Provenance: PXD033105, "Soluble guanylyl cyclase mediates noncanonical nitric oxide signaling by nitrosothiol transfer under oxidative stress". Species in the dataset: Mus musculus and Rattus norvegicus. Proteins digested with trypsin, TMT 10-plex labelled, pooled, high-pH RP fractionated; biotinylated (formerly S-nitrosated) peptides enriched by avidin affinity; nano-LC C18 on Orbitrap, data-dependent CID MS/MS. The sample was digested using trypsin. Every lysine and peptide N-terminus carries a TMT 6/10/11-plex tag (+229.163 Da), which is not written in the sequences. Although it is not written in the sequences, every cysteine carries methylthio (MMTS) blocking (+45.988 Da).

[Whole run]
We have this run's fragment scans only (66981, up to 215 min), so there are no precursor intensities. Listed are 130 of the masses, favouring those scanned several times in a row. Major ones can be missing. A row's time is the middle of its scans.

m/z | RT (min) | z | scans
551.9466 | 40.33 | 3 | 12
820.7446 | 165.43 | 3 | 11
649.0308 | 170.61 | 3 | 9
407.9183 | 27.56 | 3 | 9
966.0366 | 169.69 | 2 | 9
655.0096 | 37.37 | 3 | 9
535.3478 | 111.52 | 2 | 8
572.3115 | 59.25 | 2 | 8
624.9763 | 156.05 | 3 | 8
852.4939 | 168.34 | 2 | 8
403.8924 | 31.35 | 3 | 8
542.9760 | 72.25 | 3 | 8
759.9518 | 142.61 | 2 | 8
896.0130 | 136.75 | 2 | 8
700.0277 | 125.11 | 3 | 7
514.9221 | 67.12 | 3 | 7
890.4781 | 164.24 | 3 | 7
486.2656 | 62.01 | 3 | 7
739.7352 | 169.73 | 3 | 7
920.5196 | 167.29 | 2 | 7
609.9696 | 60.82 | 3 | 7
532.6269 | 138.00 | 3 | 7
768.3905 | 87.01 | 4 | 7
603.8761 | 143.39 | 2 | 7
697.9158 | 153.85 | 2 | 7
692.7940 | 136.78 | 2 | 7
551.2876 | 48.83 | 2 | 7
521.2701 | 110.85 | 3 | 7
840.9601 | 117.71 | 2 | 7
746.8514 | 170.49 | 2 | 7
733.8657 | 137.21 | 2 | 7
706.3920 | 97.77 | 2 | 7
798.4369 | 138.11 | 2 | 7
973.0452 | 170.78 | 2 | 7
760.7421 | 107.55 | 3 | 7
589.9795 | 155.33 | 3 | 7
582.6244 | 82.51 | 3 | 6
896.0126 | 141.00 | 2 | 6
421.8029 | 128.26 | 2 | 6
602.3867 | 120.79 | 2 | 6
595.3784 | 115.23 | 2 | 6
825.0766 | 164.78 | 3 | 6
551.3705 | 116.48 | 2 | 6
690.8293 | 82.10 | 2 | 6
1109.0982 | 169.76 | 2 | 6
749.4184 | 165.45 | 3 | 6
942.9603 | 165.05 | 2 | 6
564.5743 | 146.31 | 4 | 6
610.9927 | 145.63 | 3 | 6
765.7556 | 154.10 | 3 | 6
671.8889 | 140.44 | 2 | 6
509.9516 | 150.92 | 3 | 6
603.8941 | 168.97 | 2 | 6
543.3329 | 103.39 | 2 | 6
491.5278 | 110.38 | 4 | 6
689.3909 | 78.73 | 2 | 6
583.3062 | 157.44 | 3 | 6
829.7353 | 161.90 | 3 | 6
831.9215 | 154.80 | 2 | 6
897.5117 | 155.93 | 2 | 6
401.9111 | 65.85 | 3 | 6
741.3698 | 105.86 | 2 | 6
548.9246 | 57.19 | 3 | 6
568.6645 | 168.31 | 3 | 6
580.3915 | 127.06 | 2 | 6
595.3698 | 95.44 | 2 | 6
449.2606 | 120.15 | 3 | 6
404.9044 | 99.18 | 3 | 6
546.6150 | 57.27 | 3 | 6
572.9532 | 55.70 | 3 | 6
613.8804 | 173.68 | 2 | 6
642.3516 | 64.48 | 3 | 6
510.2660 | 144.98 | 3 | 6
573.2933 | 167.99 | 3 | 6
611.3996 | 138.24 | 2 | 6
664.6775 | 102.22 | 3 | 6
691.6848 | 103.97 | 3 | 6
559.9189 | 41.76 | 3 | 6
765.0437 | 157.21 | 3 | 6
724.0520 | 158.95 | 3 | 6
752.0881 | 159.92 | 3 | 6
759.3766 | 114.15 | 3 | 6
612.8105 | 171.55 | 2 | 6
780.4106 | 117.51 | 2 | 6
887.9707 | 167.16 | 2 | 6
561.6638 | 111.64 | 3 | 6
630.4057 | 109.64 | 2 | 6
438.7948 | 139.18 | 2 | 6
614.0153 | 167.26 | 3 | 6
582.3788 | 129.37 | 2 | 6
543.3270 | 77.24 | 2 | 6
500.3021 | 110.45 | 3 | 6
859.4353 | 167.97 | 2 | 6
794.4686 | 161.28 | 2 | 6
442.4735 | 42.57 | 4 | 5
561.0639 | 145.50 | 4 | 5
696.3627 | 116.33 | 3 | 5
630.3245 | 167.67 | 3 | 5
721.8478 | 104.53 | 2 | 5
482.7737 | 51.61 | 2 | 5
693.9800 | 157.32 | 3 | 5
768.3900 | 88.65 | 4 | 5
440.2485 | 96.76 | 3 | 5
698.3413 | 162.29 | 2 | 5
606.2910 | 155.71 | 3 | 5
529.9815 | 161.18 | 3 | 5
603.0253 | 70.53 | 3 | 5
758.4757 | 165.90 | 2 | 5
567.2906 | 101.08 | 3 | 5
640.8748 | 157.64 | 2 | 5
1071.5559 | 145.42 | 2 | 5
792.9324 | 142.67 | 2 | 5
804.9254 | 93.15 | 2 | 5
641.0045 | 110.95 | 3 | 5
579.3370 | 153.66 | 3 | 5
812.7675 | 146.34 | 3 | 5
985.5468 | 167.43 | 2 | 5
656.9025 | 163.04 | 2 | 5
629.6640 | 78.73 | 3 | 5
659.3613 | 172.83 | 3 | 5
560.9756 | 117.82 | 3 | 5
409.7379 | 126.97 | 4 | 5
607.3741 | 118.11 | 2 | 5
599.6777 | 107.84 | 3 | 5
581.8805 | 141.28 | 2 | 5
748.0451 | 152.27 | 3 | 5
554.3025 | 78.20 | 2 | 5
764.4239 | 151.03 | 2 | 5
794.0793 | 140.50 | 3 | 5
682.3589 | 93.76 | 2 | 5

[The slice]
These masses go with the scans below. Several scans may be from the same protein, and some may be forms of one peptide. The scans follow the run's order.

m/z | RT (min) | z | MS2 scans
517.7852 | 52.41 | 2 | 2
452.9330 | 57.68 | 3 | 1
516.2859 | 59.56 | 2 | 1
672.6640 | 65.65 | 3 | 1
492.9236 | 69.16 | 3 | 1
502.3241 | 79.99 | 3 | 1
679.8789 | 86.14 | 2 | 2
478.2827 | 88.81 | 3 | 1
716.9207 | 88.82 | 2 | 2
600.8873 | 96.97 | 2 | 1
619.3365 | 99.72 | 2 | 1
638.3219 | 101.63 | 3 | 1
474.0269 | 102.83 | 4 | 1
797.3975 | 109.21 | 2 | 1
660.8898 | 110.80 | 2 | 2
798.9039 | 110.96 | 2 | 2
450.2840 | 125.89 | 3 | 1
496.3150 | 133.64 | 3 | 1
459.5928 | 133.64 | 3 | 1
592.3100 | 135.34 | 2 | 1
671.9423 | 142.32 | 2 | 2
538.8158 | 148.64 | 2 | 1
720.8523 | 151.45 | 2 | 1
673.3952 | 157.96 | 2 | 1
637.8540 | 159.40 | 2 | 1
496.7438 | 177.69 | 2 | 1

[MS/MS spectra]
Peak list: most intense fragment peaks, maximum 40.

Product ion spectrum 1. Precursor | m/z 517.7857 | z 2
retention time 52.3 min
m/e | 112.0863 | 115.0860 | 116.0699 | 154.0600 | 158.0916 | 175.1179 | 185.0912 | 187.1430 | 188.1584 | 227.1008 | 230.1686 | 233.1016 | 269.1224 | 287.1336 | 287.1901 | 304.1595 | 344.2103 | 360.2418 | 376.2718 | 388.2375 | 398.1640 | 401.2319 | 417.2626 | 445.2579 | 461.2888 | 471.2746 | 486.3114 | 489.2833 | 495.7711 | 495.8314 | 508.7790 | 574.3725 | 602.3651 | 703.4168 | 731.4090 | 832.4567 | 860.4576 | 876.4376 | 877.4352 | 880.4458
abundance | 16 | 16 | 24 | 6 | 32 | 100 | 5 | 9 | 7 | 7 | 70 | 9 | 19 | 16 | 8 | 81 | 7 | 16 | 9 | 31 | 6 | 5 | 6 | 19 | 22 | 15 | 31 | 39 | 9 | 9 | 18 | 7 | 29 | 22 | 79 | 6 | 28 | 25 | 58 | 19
Peak annotations:
m/z 175.1179: y1+
m/z 304.1595: y2+
m/z 287.1901: b1+
m/z 388.2375: b2+
m/z 489.2833: b3+
m/z 602.3651: b4+
m/z 731.4090: b5+
m/z 860.4576: b6+
m/z 158.0916: y1-NH3+
m/z 287.1336: y2-NH3+
m/z 471.2746: b3-H2O+
m/z 360.2418: a2+
m/z 461.2888: a3+
m/z 574.3725: a4+
m/z 703.4168: a5+
m/z 832.4567: a6+
m/z 508.7790: precursor-H2O++
m/z 112.0863: immonium R-NH3
m/z 230.1686: intact tag
Best candidate: GTTLEER
Estimated confidence: secure
Protein: Collagen type XII alpha 1 chain (Col12a1, A0A0G2KAJ7, Rattus norvegicus)

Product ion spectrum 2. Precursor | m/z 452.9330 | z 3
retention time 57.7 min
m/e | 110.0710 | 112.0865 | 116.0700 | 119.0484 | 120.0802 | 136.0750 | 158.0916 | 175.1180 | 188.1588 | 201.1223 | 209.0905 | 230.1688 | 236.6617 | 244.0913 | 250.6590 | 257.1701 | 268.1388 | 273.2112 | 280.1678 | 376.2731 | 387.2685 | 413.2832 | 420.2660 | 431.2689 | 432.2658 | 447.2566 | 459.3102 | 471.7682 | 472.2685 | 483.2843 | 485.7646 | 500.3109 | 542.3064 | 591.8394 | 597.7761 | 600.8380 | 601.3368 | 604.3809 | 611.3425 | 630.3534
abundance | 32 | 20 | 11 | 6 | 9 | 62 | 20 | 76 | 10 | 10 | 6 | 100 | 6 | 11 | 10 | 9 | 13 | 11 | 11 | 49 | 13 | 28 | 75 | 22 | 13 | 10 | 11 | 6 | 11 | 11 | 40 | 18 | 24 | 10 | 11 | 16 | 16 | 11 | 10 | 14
Peak annotations:
m/z 175.1180: y1+
m/z 387.2685: y3+
m/z 630.3534: y5+
m/z 500.3109: b2+
m/z 250.6590: b2++
m/z 485.7646: b6++
m/z 542.3064: b7++
m/z 591.8394: b8++
m/z 158.0916: y1-NH3+
m/z 483.2843: b2-NH3+
m/z 611.3425: b3-NH3+
m/z 447.2566: precursor-NH3+++
m/z 112.0865: immonium R-NH3
m/z 230.1688: intact tag
Best candidate: NRQVNELVR
Estimated confidence: secure
Protein: Platelet-activating factor acetylhydrolase IB subunit alpha1 (Pafah1b3, O35263, Rattus norvegicus)

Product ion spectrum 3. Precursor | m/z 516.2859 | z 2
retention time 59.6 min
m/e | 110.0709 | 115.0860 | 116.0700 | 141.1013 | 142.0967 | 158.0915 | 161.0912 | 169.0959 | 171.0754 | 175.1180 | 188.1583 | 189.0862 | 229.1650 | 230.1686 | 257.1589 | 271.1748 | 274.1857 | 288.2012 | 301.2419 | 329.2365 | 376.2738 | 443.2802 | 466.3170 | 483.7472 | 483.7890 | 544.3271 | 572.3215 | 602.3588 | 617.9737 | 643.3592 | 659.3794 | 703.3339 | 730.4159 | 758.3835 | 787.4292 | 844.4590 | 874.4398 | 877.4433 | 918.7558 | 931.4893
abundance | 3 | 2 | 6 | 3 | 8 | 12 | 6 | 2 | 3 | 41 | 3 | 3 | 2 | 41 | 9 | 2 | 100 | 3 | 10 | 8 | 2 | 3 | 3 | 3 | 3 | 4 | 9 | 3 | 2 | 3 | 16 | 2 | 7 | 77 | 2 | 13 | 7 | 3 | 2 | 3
Peak annotations:
m/z 175.1180: y1+
m/z 274.1857: y2+
m/z 703.3339: y6+
m/z 329.2365: b1+
m/z 443.2802: b2+
m/z 572.3215: b3+
m/z 643.3592: b4+
m/z 758.3835: b5+
m/z 158.0915: y1-NH3+
m/z 257.1589: y2-NH3+
m/z 301.2419: a1+
m/z 544.3271: a3+
m/z 230.1686: intact tag
Best candidate: VNEADVR
Estimated confidence: secure
Protein: Disks large homolog 1 (Dlg1, Q62696, Rattus norvegicus)

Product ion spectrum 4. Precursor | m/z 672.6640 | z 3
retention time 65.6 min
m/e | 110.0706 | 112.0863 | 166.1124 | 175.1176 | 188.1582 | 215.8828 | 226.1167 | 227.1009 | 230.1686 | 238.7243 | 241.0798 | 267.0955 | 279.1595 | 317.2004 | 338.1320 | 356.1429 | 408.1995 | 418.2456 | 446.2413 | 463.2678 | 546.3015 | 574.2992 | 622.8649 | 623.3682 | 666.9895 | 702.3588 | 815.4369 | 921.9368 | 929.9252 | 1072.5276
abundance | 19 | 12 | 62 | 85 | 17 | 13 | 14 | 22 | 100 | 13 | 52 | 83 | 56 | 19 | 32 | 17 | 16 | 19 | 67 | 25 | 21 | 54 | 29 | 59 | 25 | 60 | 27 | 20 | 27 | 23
Peak annotations:
m/z 175.1176: y1+
m/z 166.1124: y2++
m/z 279.1595: y4++
m/z 408.1995: y6++
m/z 317.2004: b1+
m/z 446.2413: b2+
m/z 574.2992: b3+
m/z 702.3588: b4+
m/z 815.4369: b5+
m/z 418.2456: a2+
m/z 546.3015: a3+
m/z 666.9895: precursor-NH3+++
m/z 227.1009: EP internal
m/z 338.1320: EEP-H2O internal
m/z 356.1429: EEP internal
m/z 112.0863: immonium R-NH3
m/z 230.1686: intact tag
Best candidate: SEQQLQEEEEPERR
Estimated confidence: secure
Protein: RalA-binding protein 1 (Ralbp1, Q62796, Rattus norvegicus)

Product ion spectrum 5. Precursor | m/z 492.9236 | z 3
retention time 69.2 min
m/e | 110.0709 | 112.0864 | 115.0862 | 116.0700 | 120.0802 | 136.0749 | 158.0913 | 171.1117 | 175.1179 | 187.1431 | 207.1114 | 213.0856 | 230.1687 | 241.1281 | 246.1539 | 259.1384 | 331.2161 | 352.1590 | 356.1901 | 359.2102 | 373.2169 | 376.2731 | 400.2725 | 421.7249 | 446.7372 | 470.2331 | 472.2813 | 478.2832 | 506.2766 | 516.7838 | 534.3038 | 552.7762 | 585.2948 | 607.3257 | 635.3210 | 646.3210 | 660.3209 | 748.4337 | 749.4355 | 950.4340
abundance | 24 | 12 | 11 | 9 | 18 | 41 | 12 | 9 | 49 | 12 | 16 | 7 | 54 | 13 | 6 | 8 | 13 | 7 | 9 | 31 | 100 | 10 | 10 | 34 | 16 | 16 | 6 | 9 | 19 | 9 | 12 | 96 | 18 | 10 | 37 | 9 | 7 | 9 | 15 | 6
Peak annotations:
m/z 175.1179: y1+
m/z 373.2169: y3+
m/z 585.2948: y5+
m/z 421.7249: y7++
m/z 359.2102: b1+
m/z 506.2766: b2+
m/z 635.3210: b3+
m/z 446.7372: b5++
m/z 552.7762: b7++
m/z 158.0913: y1-NH3+
m/z 259.1384: y2-NH3+
m/z 356.1901: y3-NH3+
m/z 470.2331: y4-H2O+
m/z 331.2161: a1+
m/z 478.2832: a2+
m/z 607.3257: a3+
m/z 213.0856: PD internal
m/z 112.0864: immonium R-NH3
m/z 120.0802: immonium F
m/z 230.1687: intact tag
Best candidate: EFETRPDPTR
Estimated confidence: secure
Protein: Myeloid differentiation primary response protein MyD88 (Myd88, Q6Y1S1, Rattus norvegicus)

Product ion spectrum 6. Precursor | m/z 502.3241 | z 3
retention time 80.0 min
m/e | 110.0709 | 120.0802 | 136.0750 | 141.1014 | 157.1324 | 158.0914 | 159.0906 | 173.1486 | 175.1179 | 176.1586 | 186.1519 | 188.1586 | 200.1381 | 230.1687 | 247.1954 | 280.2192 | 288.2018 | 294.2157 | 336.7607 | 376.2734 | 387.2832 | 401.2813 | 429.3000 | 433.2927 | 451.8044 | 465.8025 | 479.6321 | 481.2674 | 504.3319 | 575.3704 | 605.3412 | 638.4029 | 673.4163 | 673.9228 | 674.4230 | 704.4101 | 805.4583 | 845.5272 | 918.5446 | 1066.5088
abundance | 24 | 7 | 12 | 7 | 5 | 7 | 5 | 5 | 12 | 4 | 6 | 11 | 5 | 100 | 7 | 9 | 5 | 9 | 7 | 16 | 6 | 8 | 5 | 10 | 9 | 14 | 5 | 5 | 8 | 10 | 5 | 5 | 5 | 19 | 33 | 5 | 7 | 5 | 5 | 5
Peak annotations:
m/z 376.2734: y1+
m/z 433.2927: y2+
m/z 504.3319: y3+
m/z 575.3704: y4+
m/z 704.4101: y5+
m/z 805.4583: y6+
m/z 918.5446: y7+
m/z 294.2157: b1++
m/z 401.2813: b3++
m/z 465.8025: b4++
m/z 230.1687: intact tag
Best candidate: KLTEAAGK
Estimated confidence: secure
Protein: 2-(3-amino-3-carboxypropyl)histidine synthase subunit 2 (Dph2, Q568Y2, Rattus norvegicus)

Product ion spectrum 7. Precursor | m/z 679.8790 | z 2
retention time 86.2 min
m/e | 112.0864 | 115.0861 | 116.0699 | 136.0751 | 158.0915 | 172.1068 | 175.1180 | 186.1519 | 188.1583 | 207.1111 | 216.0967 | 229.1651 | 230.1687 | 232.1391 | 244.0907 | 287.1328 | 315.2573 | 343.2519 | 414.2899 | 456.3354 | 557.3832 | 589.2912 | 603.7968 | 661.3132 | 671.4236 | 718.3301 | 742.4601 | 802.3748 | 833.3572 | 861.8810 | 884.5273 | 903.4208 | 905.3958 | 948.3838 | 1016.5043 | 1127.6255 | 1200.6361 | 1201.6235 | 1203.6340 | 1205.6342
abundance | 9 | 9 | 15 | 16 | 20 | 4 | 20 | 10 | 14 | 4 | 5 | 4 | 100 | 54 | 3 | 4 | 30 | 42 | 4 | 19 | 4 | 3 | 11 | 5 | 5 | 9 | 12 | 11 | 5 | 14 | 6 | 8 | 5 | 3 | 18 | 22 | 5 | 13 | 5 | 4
Peak annotations:
m/z 175.1180: y1+
m/z 232.1391: y2+
m/z 802.3748: y9+
m/z 903.4208: y10+
m/z 1016.5043: y11+
m/z 343.2519: b1+
m/z 456.3354: b2+
m/z 557.3832: b3+
m/z 671.4236: b5+
m/z 742.4601: b6+
m/z 884.5273: b8+
m/z 1127.6255: b10+
m/z 158.0915: y1-NH3+
m/z 315.2573: a1+
m/z 216.0967: TGG internal
m/z 244.0907: QD internal
m/z 287.1328: TGGA internal
m/z 112.0864: immonium R-NH3
m/z 230.1687: intact tag
Best candidate: IITGGAAAQDGR
Estimated confidence: secure
Protein: Disks large homolog 1 (Dlg1, Q62696, Rattus norvegicus)

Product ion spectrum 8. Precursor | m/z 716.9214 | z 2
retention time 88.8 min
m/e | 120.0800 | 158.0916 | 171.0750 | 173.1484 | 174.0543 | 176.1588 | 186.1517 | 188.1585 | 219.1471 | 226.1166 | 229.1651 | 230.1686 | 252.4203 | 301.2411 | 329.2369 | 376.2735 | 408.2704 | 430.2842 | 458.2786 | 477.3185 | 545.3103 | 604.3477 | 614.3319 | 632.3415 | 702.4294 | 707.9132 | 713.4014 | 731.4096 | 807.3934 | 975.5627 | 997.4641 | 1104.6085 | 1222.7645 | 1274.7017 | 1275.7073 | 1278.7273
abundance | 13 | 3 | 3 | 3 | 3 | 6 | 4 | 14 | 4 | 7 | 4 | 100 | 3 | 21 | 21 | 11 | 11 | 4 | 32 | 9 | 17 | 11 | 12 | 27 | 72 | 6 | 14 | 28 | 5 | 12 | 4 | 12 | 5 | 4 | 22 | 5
Peak annotations:
m/z 376.2735: y1+
m/z 477.3185: y2+
m/z 702.4294: y4+
m/z 975.5627: y7+
m/z 1104.6085: y8+
m/z 329.2369: b1+
m/z 458.2786: b2+
m/z 545.3103: b3+
m/z 632.3415: b4+
m/z 731.4096: b5+
m/z 614.3319: b4-H2O+
m/z 713.4014: b5-H2O+
m/z 301.2411: a1+
m/z 430.2842: a2+
m/z 604.3477: a4+
m/z 707.9132: precursor-H2O++
m/z 226.1166: PQ internal
m/z 230.1686: intact tag
Best candidate: VESSVPQTK
Estimated confidence: secure
Protein: Myeloid differentiation primary response protein MyD88 (Myd88, Q6Y1S1, Rattus norvegicus)

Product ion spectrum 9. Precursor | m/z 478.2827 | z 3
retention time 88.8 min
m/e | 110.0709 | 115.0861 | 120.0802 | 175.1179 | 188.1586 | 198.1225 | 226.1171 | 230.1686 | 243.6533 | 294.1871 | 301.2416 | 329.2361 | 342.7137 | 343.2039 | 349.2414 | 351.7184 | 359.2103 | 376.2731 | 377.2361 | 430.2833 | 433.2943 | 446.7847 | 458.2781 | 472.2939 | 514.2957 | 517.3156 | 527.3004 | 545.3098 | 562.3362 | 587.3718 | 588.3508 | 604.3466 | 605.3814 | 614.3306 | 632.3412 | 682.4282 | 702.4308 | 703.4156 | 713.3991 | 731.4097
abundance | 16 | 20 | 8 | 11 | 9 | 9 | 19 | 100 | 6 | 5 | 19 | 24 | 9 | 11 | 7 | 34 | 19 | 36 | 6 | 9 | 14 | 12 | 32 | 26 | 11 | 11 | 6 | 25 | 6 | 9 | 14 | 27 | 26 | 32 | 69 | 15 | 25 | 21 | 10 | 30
Same neutral mass as scan 8, at another charge and at about the same time. Shared peaks include scan 8's b1+, b2+, b3+, b4+, b5+, y1+ and y4+.
Peak annotations:
m/z 376.2731: y1+
m/z 605.3814: y3+
m/z 702.4308: y4+
m/z 351.7184: y4++
m/z 329.2361: b1+
m/z 458.2781: b2+
m/z 545.3098: b3+
m/z 632.3412: b4+
m/z 731.4097: b5+
m/z 587.3718: y3-H2O+
m/z 588.3508: y3-NH3+
m/z 294.1871: y3-H2O++
m/z 342.7137: y4-H2O++
m/z 343.2039: y4-NH3++
m/z 527.3004: b3-H2O+
m/z 614.3306: b4-H2O+
m/z 713.3991: b5-H2O+
m/z 301.2416: a1+
m/z 430.2833: a2+
m/z 517.3156: a3+
m/z 604.3466: a4+
m/z 703.4156: a5+
m/z 198.1225: PQ-CO internal
m/z 226.1171: PQ internal
m/z 230.1686: intact tag
Best candidate: VESSVPQTK
Estimated confidence: secure
Protein: Myeloid differentiation primary response protein MyD88 (Myd88, Q6Y1S1, Rattus norvegicus)

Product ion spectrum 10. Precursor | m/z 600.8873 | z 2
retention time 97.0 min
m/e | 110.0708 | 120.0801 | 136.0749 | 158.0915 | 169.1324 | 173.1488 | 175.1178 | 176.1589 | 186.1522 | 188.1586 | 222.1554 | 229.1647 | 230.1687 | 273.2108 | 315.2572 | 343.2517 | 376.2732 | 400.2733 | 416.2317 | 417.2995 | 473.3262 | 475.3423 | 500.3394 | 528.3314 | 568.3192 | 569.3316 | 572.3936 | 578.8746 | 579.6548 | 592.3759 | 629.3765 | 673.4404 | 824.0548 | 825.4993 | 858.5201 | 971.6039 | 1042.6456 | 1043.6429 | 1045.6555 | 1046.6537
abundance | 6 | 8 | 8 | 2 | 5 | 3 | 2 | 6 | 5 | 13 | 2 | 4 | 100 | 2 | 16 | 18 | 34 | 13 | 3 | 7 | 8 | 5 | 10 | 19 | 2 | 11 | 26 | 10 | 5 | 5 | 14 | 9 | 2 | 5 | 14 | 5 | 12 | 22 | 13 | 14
Peak annotations:
m/z 376.2732: y1+
m/z 475.3423: y2+
m/z 572.3936: y3+
m/z 673.4404: y4+
m/z 858.5201: y6+
m/z 343.2517: b1+
m/z 400.2733: b2+
m/z 528.3314: b3+
m/z 629.3765: b4+
m/z 825.4993: b6+
m/z 315.2572: a1+
m/z 500.3394: a3+
m/z 592.3759: precursor-NH3++
m/z 230.1687: intact tag
Best candidate: LGQTPVK
Estimated confidence: secure
Protein: 2-(3-amino-3-carboxypropyl)histidine synthase subunit 2 (Dph2, Q568Y2, Rattus norvegicus)

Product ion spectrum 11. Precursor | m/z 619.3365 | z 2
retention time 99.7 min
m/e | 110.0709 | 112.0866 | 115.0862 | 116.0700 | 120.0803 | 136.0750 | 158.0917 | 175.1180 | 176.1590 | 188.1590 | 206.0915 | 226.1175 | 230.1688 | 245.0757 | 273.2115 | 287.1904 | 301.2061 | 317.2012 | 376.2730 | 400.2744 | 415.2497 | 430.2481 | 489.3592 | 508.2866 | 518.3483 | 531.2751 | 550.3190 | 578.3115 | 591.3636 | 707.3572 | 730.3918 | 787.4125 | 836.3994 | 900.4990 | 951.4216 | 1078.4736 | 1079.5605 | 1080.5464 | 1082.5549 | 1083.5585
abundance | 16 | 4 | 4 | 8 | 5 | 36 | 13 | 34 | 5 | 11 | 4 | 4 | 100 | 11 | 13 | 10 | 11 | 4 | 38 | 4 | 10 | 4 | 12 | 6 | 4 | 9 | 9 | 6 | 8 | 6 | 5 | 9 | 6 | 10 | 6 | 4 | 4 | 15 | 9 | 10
Peak annotations:
m/z 175.1180: y1+
m/z 508.2866: y4+
m/z 287.1904: b1+
m/z 400.2744: b2+
m/z 730.3918: b5+
m/z 787.4125: b6+
m/z 900.4990: b7+
m/z 158.0917: y1-NH3+
m/z 112.0866: immonium R-NH3
m/z 136.0750: immonium Y
m/z 230.1688: intact tag
Best candidate: GLNSEGLYR
Estimated confidence: secure
Protein: N-chimaerin (Chn1, P30337, Rattus norvegicus)

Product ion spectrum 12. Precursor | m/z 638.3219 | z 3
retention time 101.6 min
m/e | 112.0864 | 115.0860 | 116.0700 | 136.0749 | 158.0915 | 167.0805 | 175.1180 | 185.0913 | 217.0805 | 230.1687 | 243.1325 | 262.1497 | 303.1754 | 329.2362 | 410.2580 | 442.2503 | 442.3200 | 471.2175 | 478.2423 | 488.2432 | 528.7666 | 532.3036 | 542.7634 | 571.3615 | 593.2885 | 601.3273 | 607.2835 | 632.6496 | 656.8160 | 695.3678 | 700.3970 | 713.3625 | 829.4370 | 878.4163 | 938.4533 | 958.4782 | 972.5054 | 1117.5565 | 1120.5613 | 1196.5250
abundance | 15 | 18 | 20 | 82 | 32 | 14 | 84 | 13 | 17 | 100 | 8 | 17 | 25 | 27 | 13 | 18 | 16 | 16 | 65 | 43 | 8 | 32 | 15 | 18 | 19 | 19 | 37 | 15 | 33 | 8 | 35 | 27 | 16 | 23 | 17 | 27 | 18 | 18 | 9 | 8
Peak annotations:
m/z 175.1180: y1+
m/z 488.2432: y4+
m/z 601.3273: y5+
m/z 700.3970: y6+
m/z 829.4370: y7+
m/z 958.4782: y8+
m/z 478.2423: b5++
m/z 542.7634: b6++
m/z 607.2835: b7++
m/z 656.8160: b8++
m/z 713.3625: b9++
m/z 158.0915: y1-NH3+
m/z 471.2175: y4-NH3+
m/z 532.3036: b2-NH3+
m/z 695.3678: b3-NH3+
m/z 938.4533: b5-NH3+
m/z 1196.5250: b7-NH3+
m/z 632.6496: precursor-NH3+++
m/z 167.0805: PS-H2O internal
m/z 185.0913: PS internal
m/z 217.0805: SE internal
m/z 112.0864: immonium R-NH3
m/z 136.0749: immonium Y
m/z 230.1687: intact tag
Best candidate: YRYQDEEVLPSER
Estimated confidence: secure
Protein: Disks large homolog 1 (Dlg1, Q62696, Rattus norvegicus)

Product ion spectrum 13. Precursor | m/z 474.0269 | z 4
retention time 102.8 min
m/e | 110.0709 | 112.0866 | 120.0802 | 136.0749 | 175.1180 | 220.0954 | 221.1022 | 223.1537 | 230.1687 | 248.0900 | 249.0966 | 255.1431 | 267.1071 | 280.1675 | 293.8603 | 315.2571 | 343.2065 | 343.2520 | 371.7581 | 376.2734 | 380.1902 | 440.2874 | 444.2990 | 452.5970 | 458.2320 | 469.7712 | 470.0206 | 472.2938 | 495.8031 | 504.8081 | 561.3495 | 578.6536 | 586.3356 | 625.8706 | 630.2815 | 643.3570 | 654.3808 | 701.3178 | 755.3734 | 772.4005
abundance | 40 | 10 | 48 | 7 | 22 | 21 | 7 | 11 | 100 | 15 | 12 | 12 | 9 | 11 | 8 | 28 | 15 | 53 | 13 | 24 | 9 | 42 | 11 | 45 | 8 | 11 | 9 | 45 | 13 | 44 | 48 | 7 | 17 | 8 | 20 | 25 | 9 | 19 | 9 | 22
Peak annotations:
m/z 376.2734: y1+
m/z 371.7581: y4++
m/z 440.2874: y5++
m/z 293.8603: y5+++
m/z 504.8081: y6++
m/z 561.3495: y7++
m/z 625.8706: y8++
m/z 654.3808: y9++
m/z 343.2520: b1+
m/z 472.2938: b2+
m/z 586.3356: b3+
m/z 643.3570: b4+
m/z 772.4005: b5+
m/z 495.8031: y6-H2O++
m/z 755.3734: b5-NH3+
m/z 315.2571: a1+
m/z 444.2990: a2+
m/z 469.7712: precursor-NH3++++
m/z 249.0966: EH-H2O internal
m/z 267.1071: EH internal
m/z 380.1902: LEH internal
m/z 110.0709: immonium H
m/z 112.0866: immonium R-NH3
m/z 230.1687: intact tag
m/z 470.0206: precursor-NH3++++ isotope
Best candidate: LENGELEHIRPK
Estimated confidence: secure
Protein: Platelet-activating factor acetylhydrolase IB subunit alpha1 (Pafah1b3, O35263, Rattus norvegicus)

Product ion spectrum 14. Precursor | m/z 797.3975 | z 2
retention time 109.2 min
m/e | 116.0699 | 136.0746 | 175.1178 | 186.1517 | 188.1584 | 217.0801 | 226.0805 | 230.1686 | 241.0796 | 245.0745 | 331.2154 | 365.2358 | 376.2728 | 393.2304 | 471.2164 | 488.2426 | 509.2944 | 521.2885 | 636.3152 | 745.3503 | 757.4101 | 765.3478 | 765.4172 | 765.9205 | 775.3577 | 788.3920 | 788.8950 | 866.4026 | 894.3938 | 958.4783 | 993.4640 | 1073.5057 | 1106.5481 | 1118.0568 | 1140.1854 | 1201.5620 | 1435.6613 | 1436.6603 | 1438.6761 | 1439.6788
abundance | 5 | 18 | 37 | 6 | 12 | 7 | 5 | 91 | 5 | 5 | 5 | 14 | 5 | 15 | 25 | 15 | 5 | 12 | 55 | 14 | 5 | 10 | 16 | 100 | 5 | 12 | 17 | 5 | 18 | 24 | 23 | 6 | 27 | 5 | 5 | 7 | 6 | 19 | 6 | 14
Against scan 12, this peptide measures about 319.16 Da lighter. The peaks in common include that scan's y1+, y4+ and y8+.
Peak annotations:
m/z 175.1178: y1+
m/z 488.2426: y4+
m/z 958.4783: y8+
m/z 1073.5057: y9+
m/z 1201.5620: y10+
m/z 393.2304: b1+
m/z 521.2885: b2+
m/z 636.3152: b3+
m/z 894.3938: b5+
m/z 993.4640: b6+
m/z 1106.5481: b7+
m/z 471.2164: y4-NH3+
m/z 365.2358: a1+
m/z 866.4026: a5+
m/z 788.3920: precursor-H2O++
m/z 217.0801: SE internal
m/z 245.0745: DE internal
m/z 136.0746: immonium Y
m/z 230.1686: intact tag
m/z 788.8950: precursor-H2O++ isotope
Best candidate: YQDEEVLPSER
Estimated confidence: secure
Protein: Disks large homolog 1 (Dlg1, Q62696, Rattus norvegicus)

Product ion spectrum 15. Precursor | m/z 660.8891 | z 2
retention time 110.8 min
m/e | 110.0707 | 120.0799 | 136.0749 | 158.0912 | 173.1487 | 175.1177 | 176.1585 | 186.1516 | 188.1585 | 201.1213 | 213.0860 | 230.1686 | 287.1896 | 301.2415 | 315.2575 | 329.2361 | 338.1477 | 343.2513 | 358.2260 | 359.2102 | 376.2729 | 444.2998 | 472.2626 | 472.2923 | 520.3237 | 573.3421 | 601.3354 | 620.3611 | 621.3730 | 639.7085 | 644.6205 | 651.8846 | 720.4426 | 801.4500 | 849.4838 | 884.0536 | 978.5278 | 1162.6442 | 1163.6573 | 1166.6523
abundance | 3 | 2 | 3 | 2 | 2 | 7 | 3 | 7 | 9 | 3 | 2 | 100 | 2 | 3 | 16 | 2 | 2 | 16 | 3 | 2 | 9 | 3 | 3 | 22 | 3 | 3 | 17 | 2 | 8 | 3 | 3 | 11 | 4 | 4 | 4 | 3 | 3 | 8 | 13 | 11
Peak annotations:
m/z 376.2729: y1+
m/z 520.3237: y3+
m/z 621.3730: y4+
m/z 720.4426: y5+
m/z 849.4838: y6+
m/z 978.5278: y7+
m/z 343.2513: b1+
m/z 472.2923: b2+
m/z 601.3354: b3+
m/z 801.4500: b5+
m/z 315.2575: a1+
m/z 444.2998: a2+
m/z 573.3421: a3+
m/z 651.8846: precursor-H2O++
m/z 230.1686: intact tag
Best candidate: LEEVTGSK
Estimated confidence: secure
Protein: 2-(3-amino-3-carboxypropyl)histidine synthase subunit 2 (Dph2, Q568Y2, Rattus norvegicus)

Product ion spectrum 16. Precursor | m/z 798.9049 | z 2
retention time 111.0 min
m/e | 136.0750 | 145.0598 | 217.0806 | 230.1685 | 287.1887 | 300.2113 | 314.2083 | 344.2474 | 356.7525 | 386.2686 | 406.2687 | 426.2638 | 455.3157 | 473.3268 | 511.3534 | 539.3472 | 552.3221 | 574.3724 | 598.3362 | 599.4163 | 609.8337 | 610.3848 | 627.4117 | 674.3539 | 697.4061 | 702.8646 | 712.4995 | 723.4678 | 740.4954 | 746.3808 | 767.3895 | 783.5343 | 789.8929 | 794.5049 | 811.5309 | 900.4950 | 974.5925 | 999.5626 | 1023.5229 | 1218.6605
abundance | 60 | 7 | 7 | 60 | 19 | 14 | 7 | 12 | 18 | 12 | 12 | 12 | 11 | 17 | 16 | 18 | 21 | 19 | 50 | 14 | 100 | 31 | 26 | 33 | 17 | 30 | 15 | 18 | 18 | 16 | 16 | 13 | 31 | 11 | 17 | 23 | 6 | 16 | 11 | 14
Peak annotations:
m/z 386.2686: b1+
m/z 627.4117: b4+
m/z 740.4954: b5+
m/z 811.5309: b6+
m/z 406.2687: b6++
m/z 974.5925: b7+
m/z 552.3221: b8++
m/z 1218.6605: b9+
m/z 609.8337: b9++
m/z 674.3539: b10++
m/z 702.8646: b11++
m/z 746.3808: b12++
m/z 426.2638: b2-NH3+
m/z 539.3472: b3-NH3+
m/z 610.3848: b4-NH3+
m/z 723.4678: b5-NH3+
m/z 794.5049: b6-NH3+
m/z 599.4163: a4+
m/z 712.4995: a5+
m/z 783.5343: a6+
m/z 789.8929: precursor-H2O++
m/z 145.0598: GS internal
m/z 136.0750: immonium Y
m/z 230.1685: intact tag
Best candidate: RGIAIAYEDEGSS
Estimated confidence: secure
Protein: 2-(3-amino-3-carboxypropyl)histidine synthase subunit 2 (Dph2, Q568Y2, Rattus norvegicus)

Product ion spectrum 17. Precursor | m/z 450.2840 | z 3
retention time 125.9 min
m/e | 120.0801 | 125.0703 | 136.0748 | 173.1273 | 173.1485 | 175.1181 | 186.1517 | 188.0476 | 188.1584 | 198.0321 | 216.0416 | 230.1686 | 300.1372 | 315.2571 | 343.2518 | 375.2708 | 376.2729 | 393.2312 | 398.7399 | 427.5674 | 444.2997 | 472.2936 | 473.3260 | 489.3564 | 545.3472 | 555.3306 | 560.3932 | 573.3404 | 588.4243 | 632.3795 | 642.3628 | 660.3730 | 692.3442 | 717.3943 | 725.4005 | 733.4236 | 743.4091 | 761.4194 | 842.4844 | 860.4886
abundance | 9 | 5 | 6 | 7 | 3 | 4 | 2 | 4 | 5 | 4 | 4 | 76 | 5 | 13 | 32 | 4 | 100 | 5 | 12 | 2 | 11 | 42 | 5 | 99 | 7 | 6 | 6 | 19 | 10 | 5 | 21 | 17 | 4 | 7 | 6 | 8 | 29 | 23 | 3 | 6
Peak annotations:
m/z 376.2729: y1+
m/z 489.3564: y2+
m/z 588.4243: y3+
m/z 343.2518: b1+
m/z 472.2936: b2+
m/z 573.3404: b3+
m/z 660.3730: b4+
m/z 761.4194: b5+
m/z 860.4886: b6+
m/z 555.3306: b3-H2O+
m/z 642.3628: b4-H2O+
m/z 743.4091: b5-H2O+
m/z 842.4844: b6-H2O+
m/z 315.2571: a1+
m/z 444.2997: a2+
m/z 545.3472: a3+
m/z 632.3795: a4+
m/z 733.4236: a5+
m/z 230.1686: intact tag
Best candidate: LETSTVLK
Estimated confidence: secure
Protein: Collagen type XII alpha 1 chain (Col12a1, A0A0G2KAJ7, Rattus norvegicus)

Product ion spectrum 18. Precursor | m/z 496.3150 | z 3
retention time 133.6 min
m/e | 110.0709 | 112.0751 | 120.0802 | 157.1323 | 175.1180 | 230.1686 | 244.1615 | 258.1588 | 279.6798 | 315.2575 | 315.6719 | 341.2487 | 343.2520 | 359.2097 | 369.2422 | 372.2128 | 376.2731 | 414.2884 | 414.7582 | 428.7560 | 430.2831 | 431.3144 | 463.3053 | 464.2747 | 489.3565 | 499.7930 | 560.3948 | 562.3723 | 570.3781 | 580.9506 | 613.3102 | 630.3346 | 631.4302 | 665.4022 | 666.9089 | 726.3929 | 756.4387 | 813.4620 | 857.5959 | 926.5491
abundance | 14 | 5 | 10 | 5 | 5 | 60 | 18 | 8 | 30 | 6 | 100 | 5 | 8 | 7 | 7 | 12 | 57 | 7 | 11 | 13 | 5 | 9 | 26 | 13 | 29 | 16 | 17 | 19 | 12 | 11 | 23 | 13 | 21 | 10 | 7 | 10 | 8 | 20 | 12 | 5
Peak annotations:
m/z 376.2731: y1+
m/z 489.3565: y2+
m/z 560.3948: y3+
m/z 631.4302: y4+
m/z 857.5959: y6+
m/z 258.1588: b2++
m/z 630.3346: b3+
m/z 315.6719: b3++
m/z 372.2128: b4++
m/z 428.7560: b5++
m/z 464.2747: b6++
m/z 499.7930: b7++
m/z 613.3102: b3-NH3+
m/z 726.3929: b4-NH3+
m/z 230.1686: intact tag
Best candidate: REDLLAAIK
Estimated confidence: secure
Protein: Collagen type XII alpha 1 chain (Col12a1, A0A0G2KAJ7, Rattus norvegicus)

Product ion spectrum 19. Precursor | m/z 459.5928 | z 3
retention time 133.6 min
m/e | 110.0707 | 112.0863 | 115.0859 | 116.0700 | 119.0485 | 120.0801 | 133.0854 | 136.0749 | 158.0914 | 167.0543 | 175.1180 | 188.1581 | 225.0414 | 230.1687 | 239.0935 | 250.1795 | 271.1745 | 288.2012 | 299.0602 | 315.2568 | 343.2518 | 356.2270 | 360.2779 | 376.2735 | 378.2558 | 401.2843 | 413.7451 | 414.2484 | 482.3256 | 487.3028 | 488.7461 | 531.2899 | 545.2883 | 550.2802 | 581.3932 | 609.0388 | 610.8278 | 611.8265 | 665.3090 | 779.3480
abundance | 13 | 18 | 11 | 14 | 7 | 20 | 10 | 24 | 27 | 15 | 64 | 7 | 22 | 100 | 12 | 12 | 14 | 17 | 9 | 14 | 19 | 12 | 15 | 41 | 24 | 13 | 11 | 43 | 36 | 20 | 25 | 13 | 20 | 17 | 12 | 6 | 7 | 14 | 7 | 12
Peak annotations:
m/z 175.1180: y1+
m/z 288.2012: y2+
m/z 401.2843: y3+
m/z 550.2802: y4+
m/z 665.3090: y5+
m/z 779.3480: y6+
m/z 343.2518: b1+
m/z 250.1795: b2++
m/z 414.2484: b5++
m/z 488.7461: b6++
m/z 545.2883: b7++
m/z 158.0914: y1-NH3+
m/z 271.1745: y2-NH3+
m/z 482.3256: b2-NH3+
m/z 581.3932: b3-NH3+
m/z 315.2568: a1+
m/z 112.0863: immonium R-NH3
m/z 230.1687: intact tag
Best candidate: LRVNDCILR
Estimated confidence: secure
Protein: Disks large homolog 1 (Dlg1, Q62696, Rattus norvegicus) (or a close relative)

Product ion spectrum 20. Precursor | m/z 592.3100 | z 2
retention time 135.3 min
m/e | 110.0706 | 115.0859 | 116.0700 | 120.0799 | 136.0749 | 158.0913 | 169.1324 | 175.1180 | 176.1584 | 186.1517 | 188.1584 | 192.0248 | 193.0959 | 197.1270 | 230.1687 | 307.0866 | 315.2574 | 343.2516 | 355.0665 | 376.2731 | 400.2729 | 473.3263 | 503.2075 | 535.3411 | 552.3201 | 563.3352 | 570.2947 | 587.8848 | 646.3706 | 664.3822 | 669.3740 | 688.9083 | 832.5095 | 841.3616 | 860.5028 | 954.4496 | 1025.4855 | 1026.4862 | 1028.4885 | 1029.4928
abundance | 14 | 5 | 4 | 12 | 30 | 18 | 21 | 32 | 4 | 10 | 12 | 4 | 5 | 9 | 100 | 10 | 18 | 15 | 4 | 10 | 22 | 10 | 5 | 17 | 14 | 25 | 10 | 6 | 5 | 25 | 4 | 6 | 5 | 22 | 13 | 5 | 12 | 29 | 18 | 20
Peak annotations:
m/z 175.1180: y1+
m/z 841.3616: y7+
m/z 343.2516: b1+
m/z 400.2729: b2+
m/z 563.3352: b3+
m/z 664.3822: b4+
m/z 860.5028: b6+
m/z 158.0913: y1-NH3+
m/z 307.0866: y2-NH3+
m/z 503.2075: y4-NH3+
m/z 646.3706: b4-H2O+
m/z 315.2574: a1+
m/z 535.3411: a3+
m/z 832.5095: a6+
m/z 169.1324: PV-CO internal
m/z 197.1270: PV internal
m/z 136.0749: immonium Y
m/z 230.1687: intact tag
Best candidate: LGYTPVCR
Estimated confidence: secure
Protein: Platelet-activating factor acetylhydrolase IB subunit alpha1 (Pafah1b3, O35263, Rattus norvegicus)

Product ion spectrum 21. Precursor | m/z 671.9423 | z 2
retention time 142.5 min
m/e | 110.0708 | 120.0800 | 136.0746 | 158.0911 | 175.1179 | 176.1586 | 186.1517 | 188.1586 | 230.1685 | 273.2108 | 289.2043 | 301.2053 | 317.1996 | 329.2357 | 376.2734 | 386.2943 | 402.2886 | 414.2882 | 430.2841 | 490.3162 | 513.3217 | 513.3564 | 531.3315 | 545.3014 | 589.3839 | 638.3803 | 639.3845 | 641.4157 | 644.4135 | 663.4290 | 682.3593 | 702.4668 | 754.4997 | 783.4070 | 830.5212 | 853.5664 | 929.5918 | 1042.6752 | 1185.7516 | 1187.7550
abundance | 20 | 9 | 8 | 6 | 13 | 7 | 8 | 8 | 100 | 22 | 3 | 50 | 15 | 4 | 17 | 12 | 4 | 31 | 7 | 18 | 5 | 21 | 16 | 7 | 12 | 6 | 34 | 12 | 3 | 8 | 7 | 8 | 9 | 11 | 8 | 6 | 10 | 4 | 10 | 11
Peak annotations:
m/z 376.2734: y1+
m/z 490.3162: y2+
m/z 589.3839: y3+
m/z 702.4668: y4+
m/z 830.5212: y5+
m/z 929.5918: y6+
m/z 1042.6752: y7+
m/z 301.2053: b1+
m/z 414.2882: b2+
m/z 513.3564: b3+
m/z 641.4157: b4+
m/z 754.4997: b5+
m/z 853.5664: b6+
m/z 273.2108: a1+
m/z 386.2943: a2+
m/z 663.4290: precursor-NH3++
m/z 230.1685: intact tag
Best candidate: AIVQLVNK
Estimated confidence: secure
Protein: Platelet-activating factor acetylhydrolase IB subunit alpha1 (Pafah1b3, O35263, Rattus norvegicus)

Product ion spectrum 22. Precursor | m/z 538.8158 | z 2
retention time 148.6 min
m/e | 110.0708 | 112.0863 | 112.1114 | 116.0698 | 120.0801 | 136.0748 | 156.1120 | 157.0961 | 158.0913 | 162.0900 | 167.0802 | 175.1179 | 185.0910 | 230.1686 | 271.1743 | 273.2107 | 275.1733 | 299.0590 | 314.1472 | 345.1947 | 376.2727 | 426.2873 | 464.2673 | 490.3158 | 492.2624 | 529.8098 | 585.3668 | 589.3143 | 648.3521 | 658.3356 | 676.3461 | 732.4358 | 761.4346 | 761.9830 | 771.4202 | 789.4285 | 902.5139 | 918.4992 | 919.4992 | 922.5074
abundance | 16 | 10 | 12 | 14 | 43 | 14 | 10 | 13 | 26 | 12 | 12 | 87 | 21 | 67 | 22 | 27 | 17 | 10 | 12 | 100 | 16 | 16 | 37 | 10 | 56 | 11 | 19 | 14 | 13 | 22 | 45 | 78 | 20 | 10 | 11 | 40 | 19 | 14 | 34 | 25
Peak annotations:
m/z 175.1179: y1+
m/z 585.3668: y5+
m/z 732.4358: y6+
m/z 345.1947: b1+
m/z 492.2624: b2+
m/z 589.3143: b3+
m/z 676.3461: b4+
m/z 789.4285: b5+
m/z 902.5139: b6+
m/z 158.0913: y1-NH3+
m/z 271.1743: y2-NH3+
m/z 658.3356: b4-H2O+
m/z 771.4202: b5-H2O+
m/z 464.2673: a2+
m/z 648.3521: a4+
m/z 761.4346: a5+
m/z 529.8098: precursor-H2O++
m/z 157.0961: PS-CO internal
m/z 167.0802: PS-H2O internal
m/z 185.0910: PS internal
m/z 112.0863: immonium R-NH3
m/z 120.0801: immonium F
m/z 230.1686: intact tag
Best candidate: DFPSILR
Estimated confidence: secure
Protein: Myeloid differentiation primary response protein MyD88 (Myd88, Q6Y1S1, Rattus norvegicus)

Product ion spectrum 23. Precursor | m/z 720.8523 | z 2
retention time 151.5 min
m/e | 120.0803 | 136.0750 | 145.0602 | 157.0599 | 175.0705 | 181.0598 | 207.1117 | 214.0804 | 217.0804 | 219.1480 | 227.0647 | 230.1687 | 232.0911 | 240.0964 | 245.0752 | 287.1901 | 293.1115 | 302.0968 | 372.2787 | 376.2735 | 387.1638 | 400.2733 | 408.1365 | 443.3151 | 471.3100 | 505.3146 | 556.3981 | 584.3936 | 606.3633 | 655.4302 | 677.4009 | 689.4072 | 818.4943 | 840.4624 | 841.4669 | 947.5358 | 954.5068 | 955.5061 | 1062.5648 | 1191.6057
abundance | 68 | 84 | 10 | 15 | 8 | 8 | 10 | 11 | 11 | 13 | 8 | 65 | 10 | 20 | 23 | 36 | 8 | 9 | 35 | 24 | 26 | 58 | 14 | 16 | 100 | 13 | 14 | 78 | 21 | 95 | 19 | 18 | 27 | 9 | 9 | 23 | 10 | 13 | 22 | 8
Compared with scan 16, the neutral mass is about 156.11 Da lighter. Moved by the same mass: that scan's b4+ to 471.3100 (b3+ here), b5+ to 584.3936 (b4+ here), b6+ to 655.4302 (b5+ here), b7+ to 818.4943 (b6+ here), b9+ to 1062.5648 (b8+ here).
Peak annotations:
m/z 287.1901: b1+
m/z 400.2733: b2+
m/z 471.3100: b3+
m/z 584.3936: b4+
m/z 655.4302: b5+
m/z 818.4943: b6+
m/z 947.5358: b7+
m/z 1062.5648: b8+
m/z 1191.6057: b9+
m/z 175.0705: y2-H2O+
m/z 232.0911: y3-H2O+
m/z 372.2787: a2+
m/z 443.3151: a3+
m/z 556.3981: a4+
m/z 145.0602: GS internal
m/z 217.0804: ED-CO internal
m/z 227.0647: ED-H2O internal
m/z 245.0752: ED internal
m/z 293.1115: YE internal
m/z 302.0968: DEG internal
m/z 408.1365: YED internal
m/z 136.0750: immonium Y
m/z 230.1687: intact tag
Best candidate: GIAIAYEDEGSS
Estimated confidence: secure
Protein: 2-(3-amino-3-carboxypropyl)histidine synthase subunit 2 (Dph2, Q568Y2, Rattus norvegicus)

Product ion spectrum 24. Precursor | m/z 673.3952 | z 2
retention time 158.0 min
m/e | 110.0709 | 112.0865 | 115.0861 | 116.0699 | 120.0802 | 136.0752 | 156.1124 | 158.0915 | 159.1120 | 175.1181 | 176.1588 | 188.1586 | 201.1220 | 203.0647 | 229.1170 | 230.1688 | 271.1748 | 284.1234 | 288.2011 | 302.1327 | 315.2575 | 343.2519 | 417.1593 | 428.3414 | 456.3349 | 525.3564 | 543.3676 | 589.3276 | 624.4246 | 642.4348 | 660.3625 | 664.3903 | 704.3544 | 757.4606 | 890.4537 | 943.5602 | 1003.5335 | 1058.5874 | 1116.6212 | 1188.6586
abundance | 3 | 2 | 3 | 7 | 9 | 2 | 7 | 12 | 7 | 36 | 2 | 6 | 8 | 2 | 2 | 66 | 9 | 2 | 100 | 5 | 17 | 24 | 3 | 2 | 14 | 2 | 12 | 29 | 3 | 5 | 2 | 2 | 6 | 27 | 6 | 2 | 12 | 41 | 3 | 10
Peak annotations:
m/z 175.1181: y1+
m/z 288.2011: y2+
m/z 589.3276: y5+
m/z 704.3544: y6+
m/z 890.4537: y8+
m/z 1003.5335: y9+
m/z 343.2519: b1+
m/z 456.3349: b2+
m/z 543.3676: b3+
m/z 642.4348: b4+
m/z 757.4606: b5+
m/z 943.5602: b7+
m/z 1058.5874: b8+
m/z 158.0915: y1-NH3+
m/z 271.1748: y2-NH3+
m/z 525.3564: b3-H2O+
m/z 624.4246: b4-H2O+
m/z 315.2575: a1+
m/z 428.3414: a2+
m/z 664.3903: precursor-H2O++
m/z 201.1220: IS internal
m/z 203.0647: N(+0.98)S internal
m/z 229.1170: DL internal
m/z 284.1234: SVN(+0.98)-H2O internal
m/z 302.1327: SVN(+0.98) internal
m/z 417.1593: N(+0.98)SVD internal
m/z 112.0865: immonium R-NH3
m/z 230.1688: intact tag
Best candidate: IISVN(+0.98)SVDLR
Estimated confidence: secure
Protein: Disks large homolog 1 (Dlg1, Q62696, Rattus norvegicus)

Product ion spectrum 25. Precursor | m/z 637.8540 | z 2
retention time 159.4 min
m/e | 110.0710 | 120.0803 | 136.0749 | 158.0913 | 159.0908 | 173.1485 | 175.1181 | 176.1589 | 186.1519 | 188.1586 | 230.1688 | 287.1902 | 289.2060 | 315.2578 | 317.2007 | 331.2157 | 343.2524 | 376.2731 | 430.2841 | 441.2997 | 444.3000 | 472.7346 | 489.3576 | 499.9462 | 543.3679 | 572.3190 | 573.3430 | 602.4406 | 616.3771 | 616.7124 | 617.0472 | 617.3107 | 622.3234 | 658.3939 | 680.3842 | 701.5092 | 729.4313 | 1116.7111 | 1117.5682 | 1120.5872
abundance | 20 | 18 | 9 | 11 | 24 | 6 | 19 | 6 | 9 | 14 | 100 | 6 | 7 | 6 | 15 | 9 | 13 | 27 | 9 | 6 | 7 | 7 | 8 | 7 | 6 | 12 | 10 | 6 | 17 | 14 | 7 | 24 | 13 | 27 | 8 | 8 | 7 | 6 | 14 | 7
Peak annotations:
m/z 175.1181: y1+
m/z 617.3107: y5+
m/z 317.2007: b1+
m/z 430.2841: b2+
m/z 543.3679: b3+
m/z 658.3939: b4+
m/z 729.4313: b5+
m/z 158.0913: y1-NH3+
m/z 289.2060: a1+
m/z 159.0908: immonium W
m/z 230.1688: intact tag
Best candidate: SLLDAWQGR
Estimated confidence: secure
Protein: Myeloid differentiation primary response protein MyD88 (Myd88, Q6Y1S1, Rattus norvegicus)

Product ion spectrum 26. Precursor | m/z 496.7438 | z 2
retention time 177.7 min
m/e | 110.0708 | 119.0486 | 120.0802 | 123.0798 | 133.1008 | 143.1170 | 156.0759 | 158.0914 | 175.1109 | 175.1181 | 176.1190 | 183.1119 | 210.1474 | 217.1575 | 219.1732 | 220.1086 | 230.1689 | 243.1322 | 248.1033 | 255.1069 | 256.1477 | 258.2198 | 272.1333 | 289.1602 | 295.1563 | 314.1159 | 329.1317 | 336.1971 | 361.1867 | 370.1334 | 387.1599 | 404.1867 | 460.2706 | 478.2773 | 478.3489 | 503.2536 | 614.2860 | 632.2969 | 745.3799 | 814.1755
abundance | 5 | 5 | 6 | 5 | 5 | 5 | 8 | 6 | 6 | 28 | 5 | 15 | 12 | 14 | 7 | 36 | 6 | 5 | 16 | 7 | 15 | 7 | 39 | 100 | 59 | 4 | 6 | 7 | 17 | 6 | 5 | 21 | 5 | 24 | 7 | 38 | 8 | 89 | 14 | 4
Peak annotations: no ion series assigned
Best candidate: unassigned

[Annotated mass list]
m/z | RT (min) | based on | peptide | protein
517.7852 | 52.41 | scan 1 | GTTLEER | Col12a1
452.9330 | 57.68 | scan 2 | NRQVNELVR | Pafah1b3
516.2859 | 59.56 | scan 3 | VNEADVR | Dlg1
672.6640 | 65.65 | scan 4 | SEQQLQEEEEPERR | Ralbp1
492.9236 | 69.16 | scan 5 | EFETRPDPTR | Myd88
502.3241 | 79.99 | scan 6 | KLTEAAGK | Dph2
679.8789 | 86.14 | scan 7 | IITGGAAAQDGR | Dlg1
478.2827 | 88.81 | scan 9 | VESSVPQTK | Myd88
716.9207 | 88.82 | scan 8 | VESSVPQTK | Myd88
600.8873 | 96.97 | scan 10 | LGQTPVK | Dph2
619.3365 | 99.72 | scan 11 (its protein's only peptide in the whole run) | GLNSEGLYR | Chn1 (rests on one peptide)
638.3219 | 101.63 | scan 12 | YRYQDEEVLPSER | Dlg1
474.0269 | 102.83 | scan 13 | LENGELEHIRPK | Pafah1b3
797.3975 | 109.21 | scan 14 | YQDEEVLPSER | Dlg1
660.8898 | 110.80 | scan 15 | LEEVTGSK | Dph2
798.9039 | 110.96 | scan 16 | RGIAIAYEDEGSS | Dph2
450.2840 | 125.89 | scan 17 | LETSTVLK | Col12a1
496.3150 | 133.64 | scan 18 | REDLLAAIK | Col12a1
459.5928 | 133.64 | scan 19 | LRVNDCILR | Dlg1 (or a close relative)
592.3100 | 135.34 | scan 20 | LGYTPVCR | Pafah1b3
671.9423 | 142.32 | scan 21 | AIVQLVNK | Pafah1b3
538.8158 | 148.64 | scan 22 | DFPSILR | Myd88
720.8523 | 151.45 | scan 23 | GIAIAYEDEGSS | Dph2
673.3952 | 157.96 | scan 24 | IISVN(+0.98)SVDLR | Dlg1
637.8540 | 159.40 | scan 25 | SLLDAWQGR | Myd88
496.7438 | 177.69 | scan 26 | no label | -

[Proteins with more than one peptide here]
- Scans 1, 17 and 18: 3 peptides of Collagen type XII alpha 1 chain (Col12a1, A0A0G2KAJ7, Rattus norvegicus). These scans cover residues 200-208, 899-905 and 1435-1442 of its 3064 residues.
- Scans 2, 13, 20 and 21: 4 peptides of Platelet-activating factor acetylhydrolase IB subunit alpha1 (Pafah1b3, O35263, Rattus norvegicus). These scans cover residues 85-96, 120-127, 153-161 and 200-207 of its 232 residues.
- Scans 3, 7, 12, 14, 19 and 24: 6 peptides of Disks large homolog 1 (Dlg1, Q62696, Rattus norvegicus). These scans cover residues 108-120, 258-285 and 511-520 of its 911 residues. 1 of the peptides could also come from a close relative.
- Scans 5, 8, 9, 22 and 25: 4 peptides of Myeloid differentiation primary response protein MyD88 (Myd88, Q6Y1S1, Rattus norvegicus). These scans cover residues 63-81, 134-142 and 263-269 of its 296 residues.
- Scans 6, 10, 15, 16 and 23: 5 peptides of 2-(3-amino-3-carboxypropyl)histidine synthase subunit 2 (Dph2, Q568Y2, Rattus norvegicus). These scans cover residues 69-76, 305-312, 464-470 and 477-489 of its 489 residues.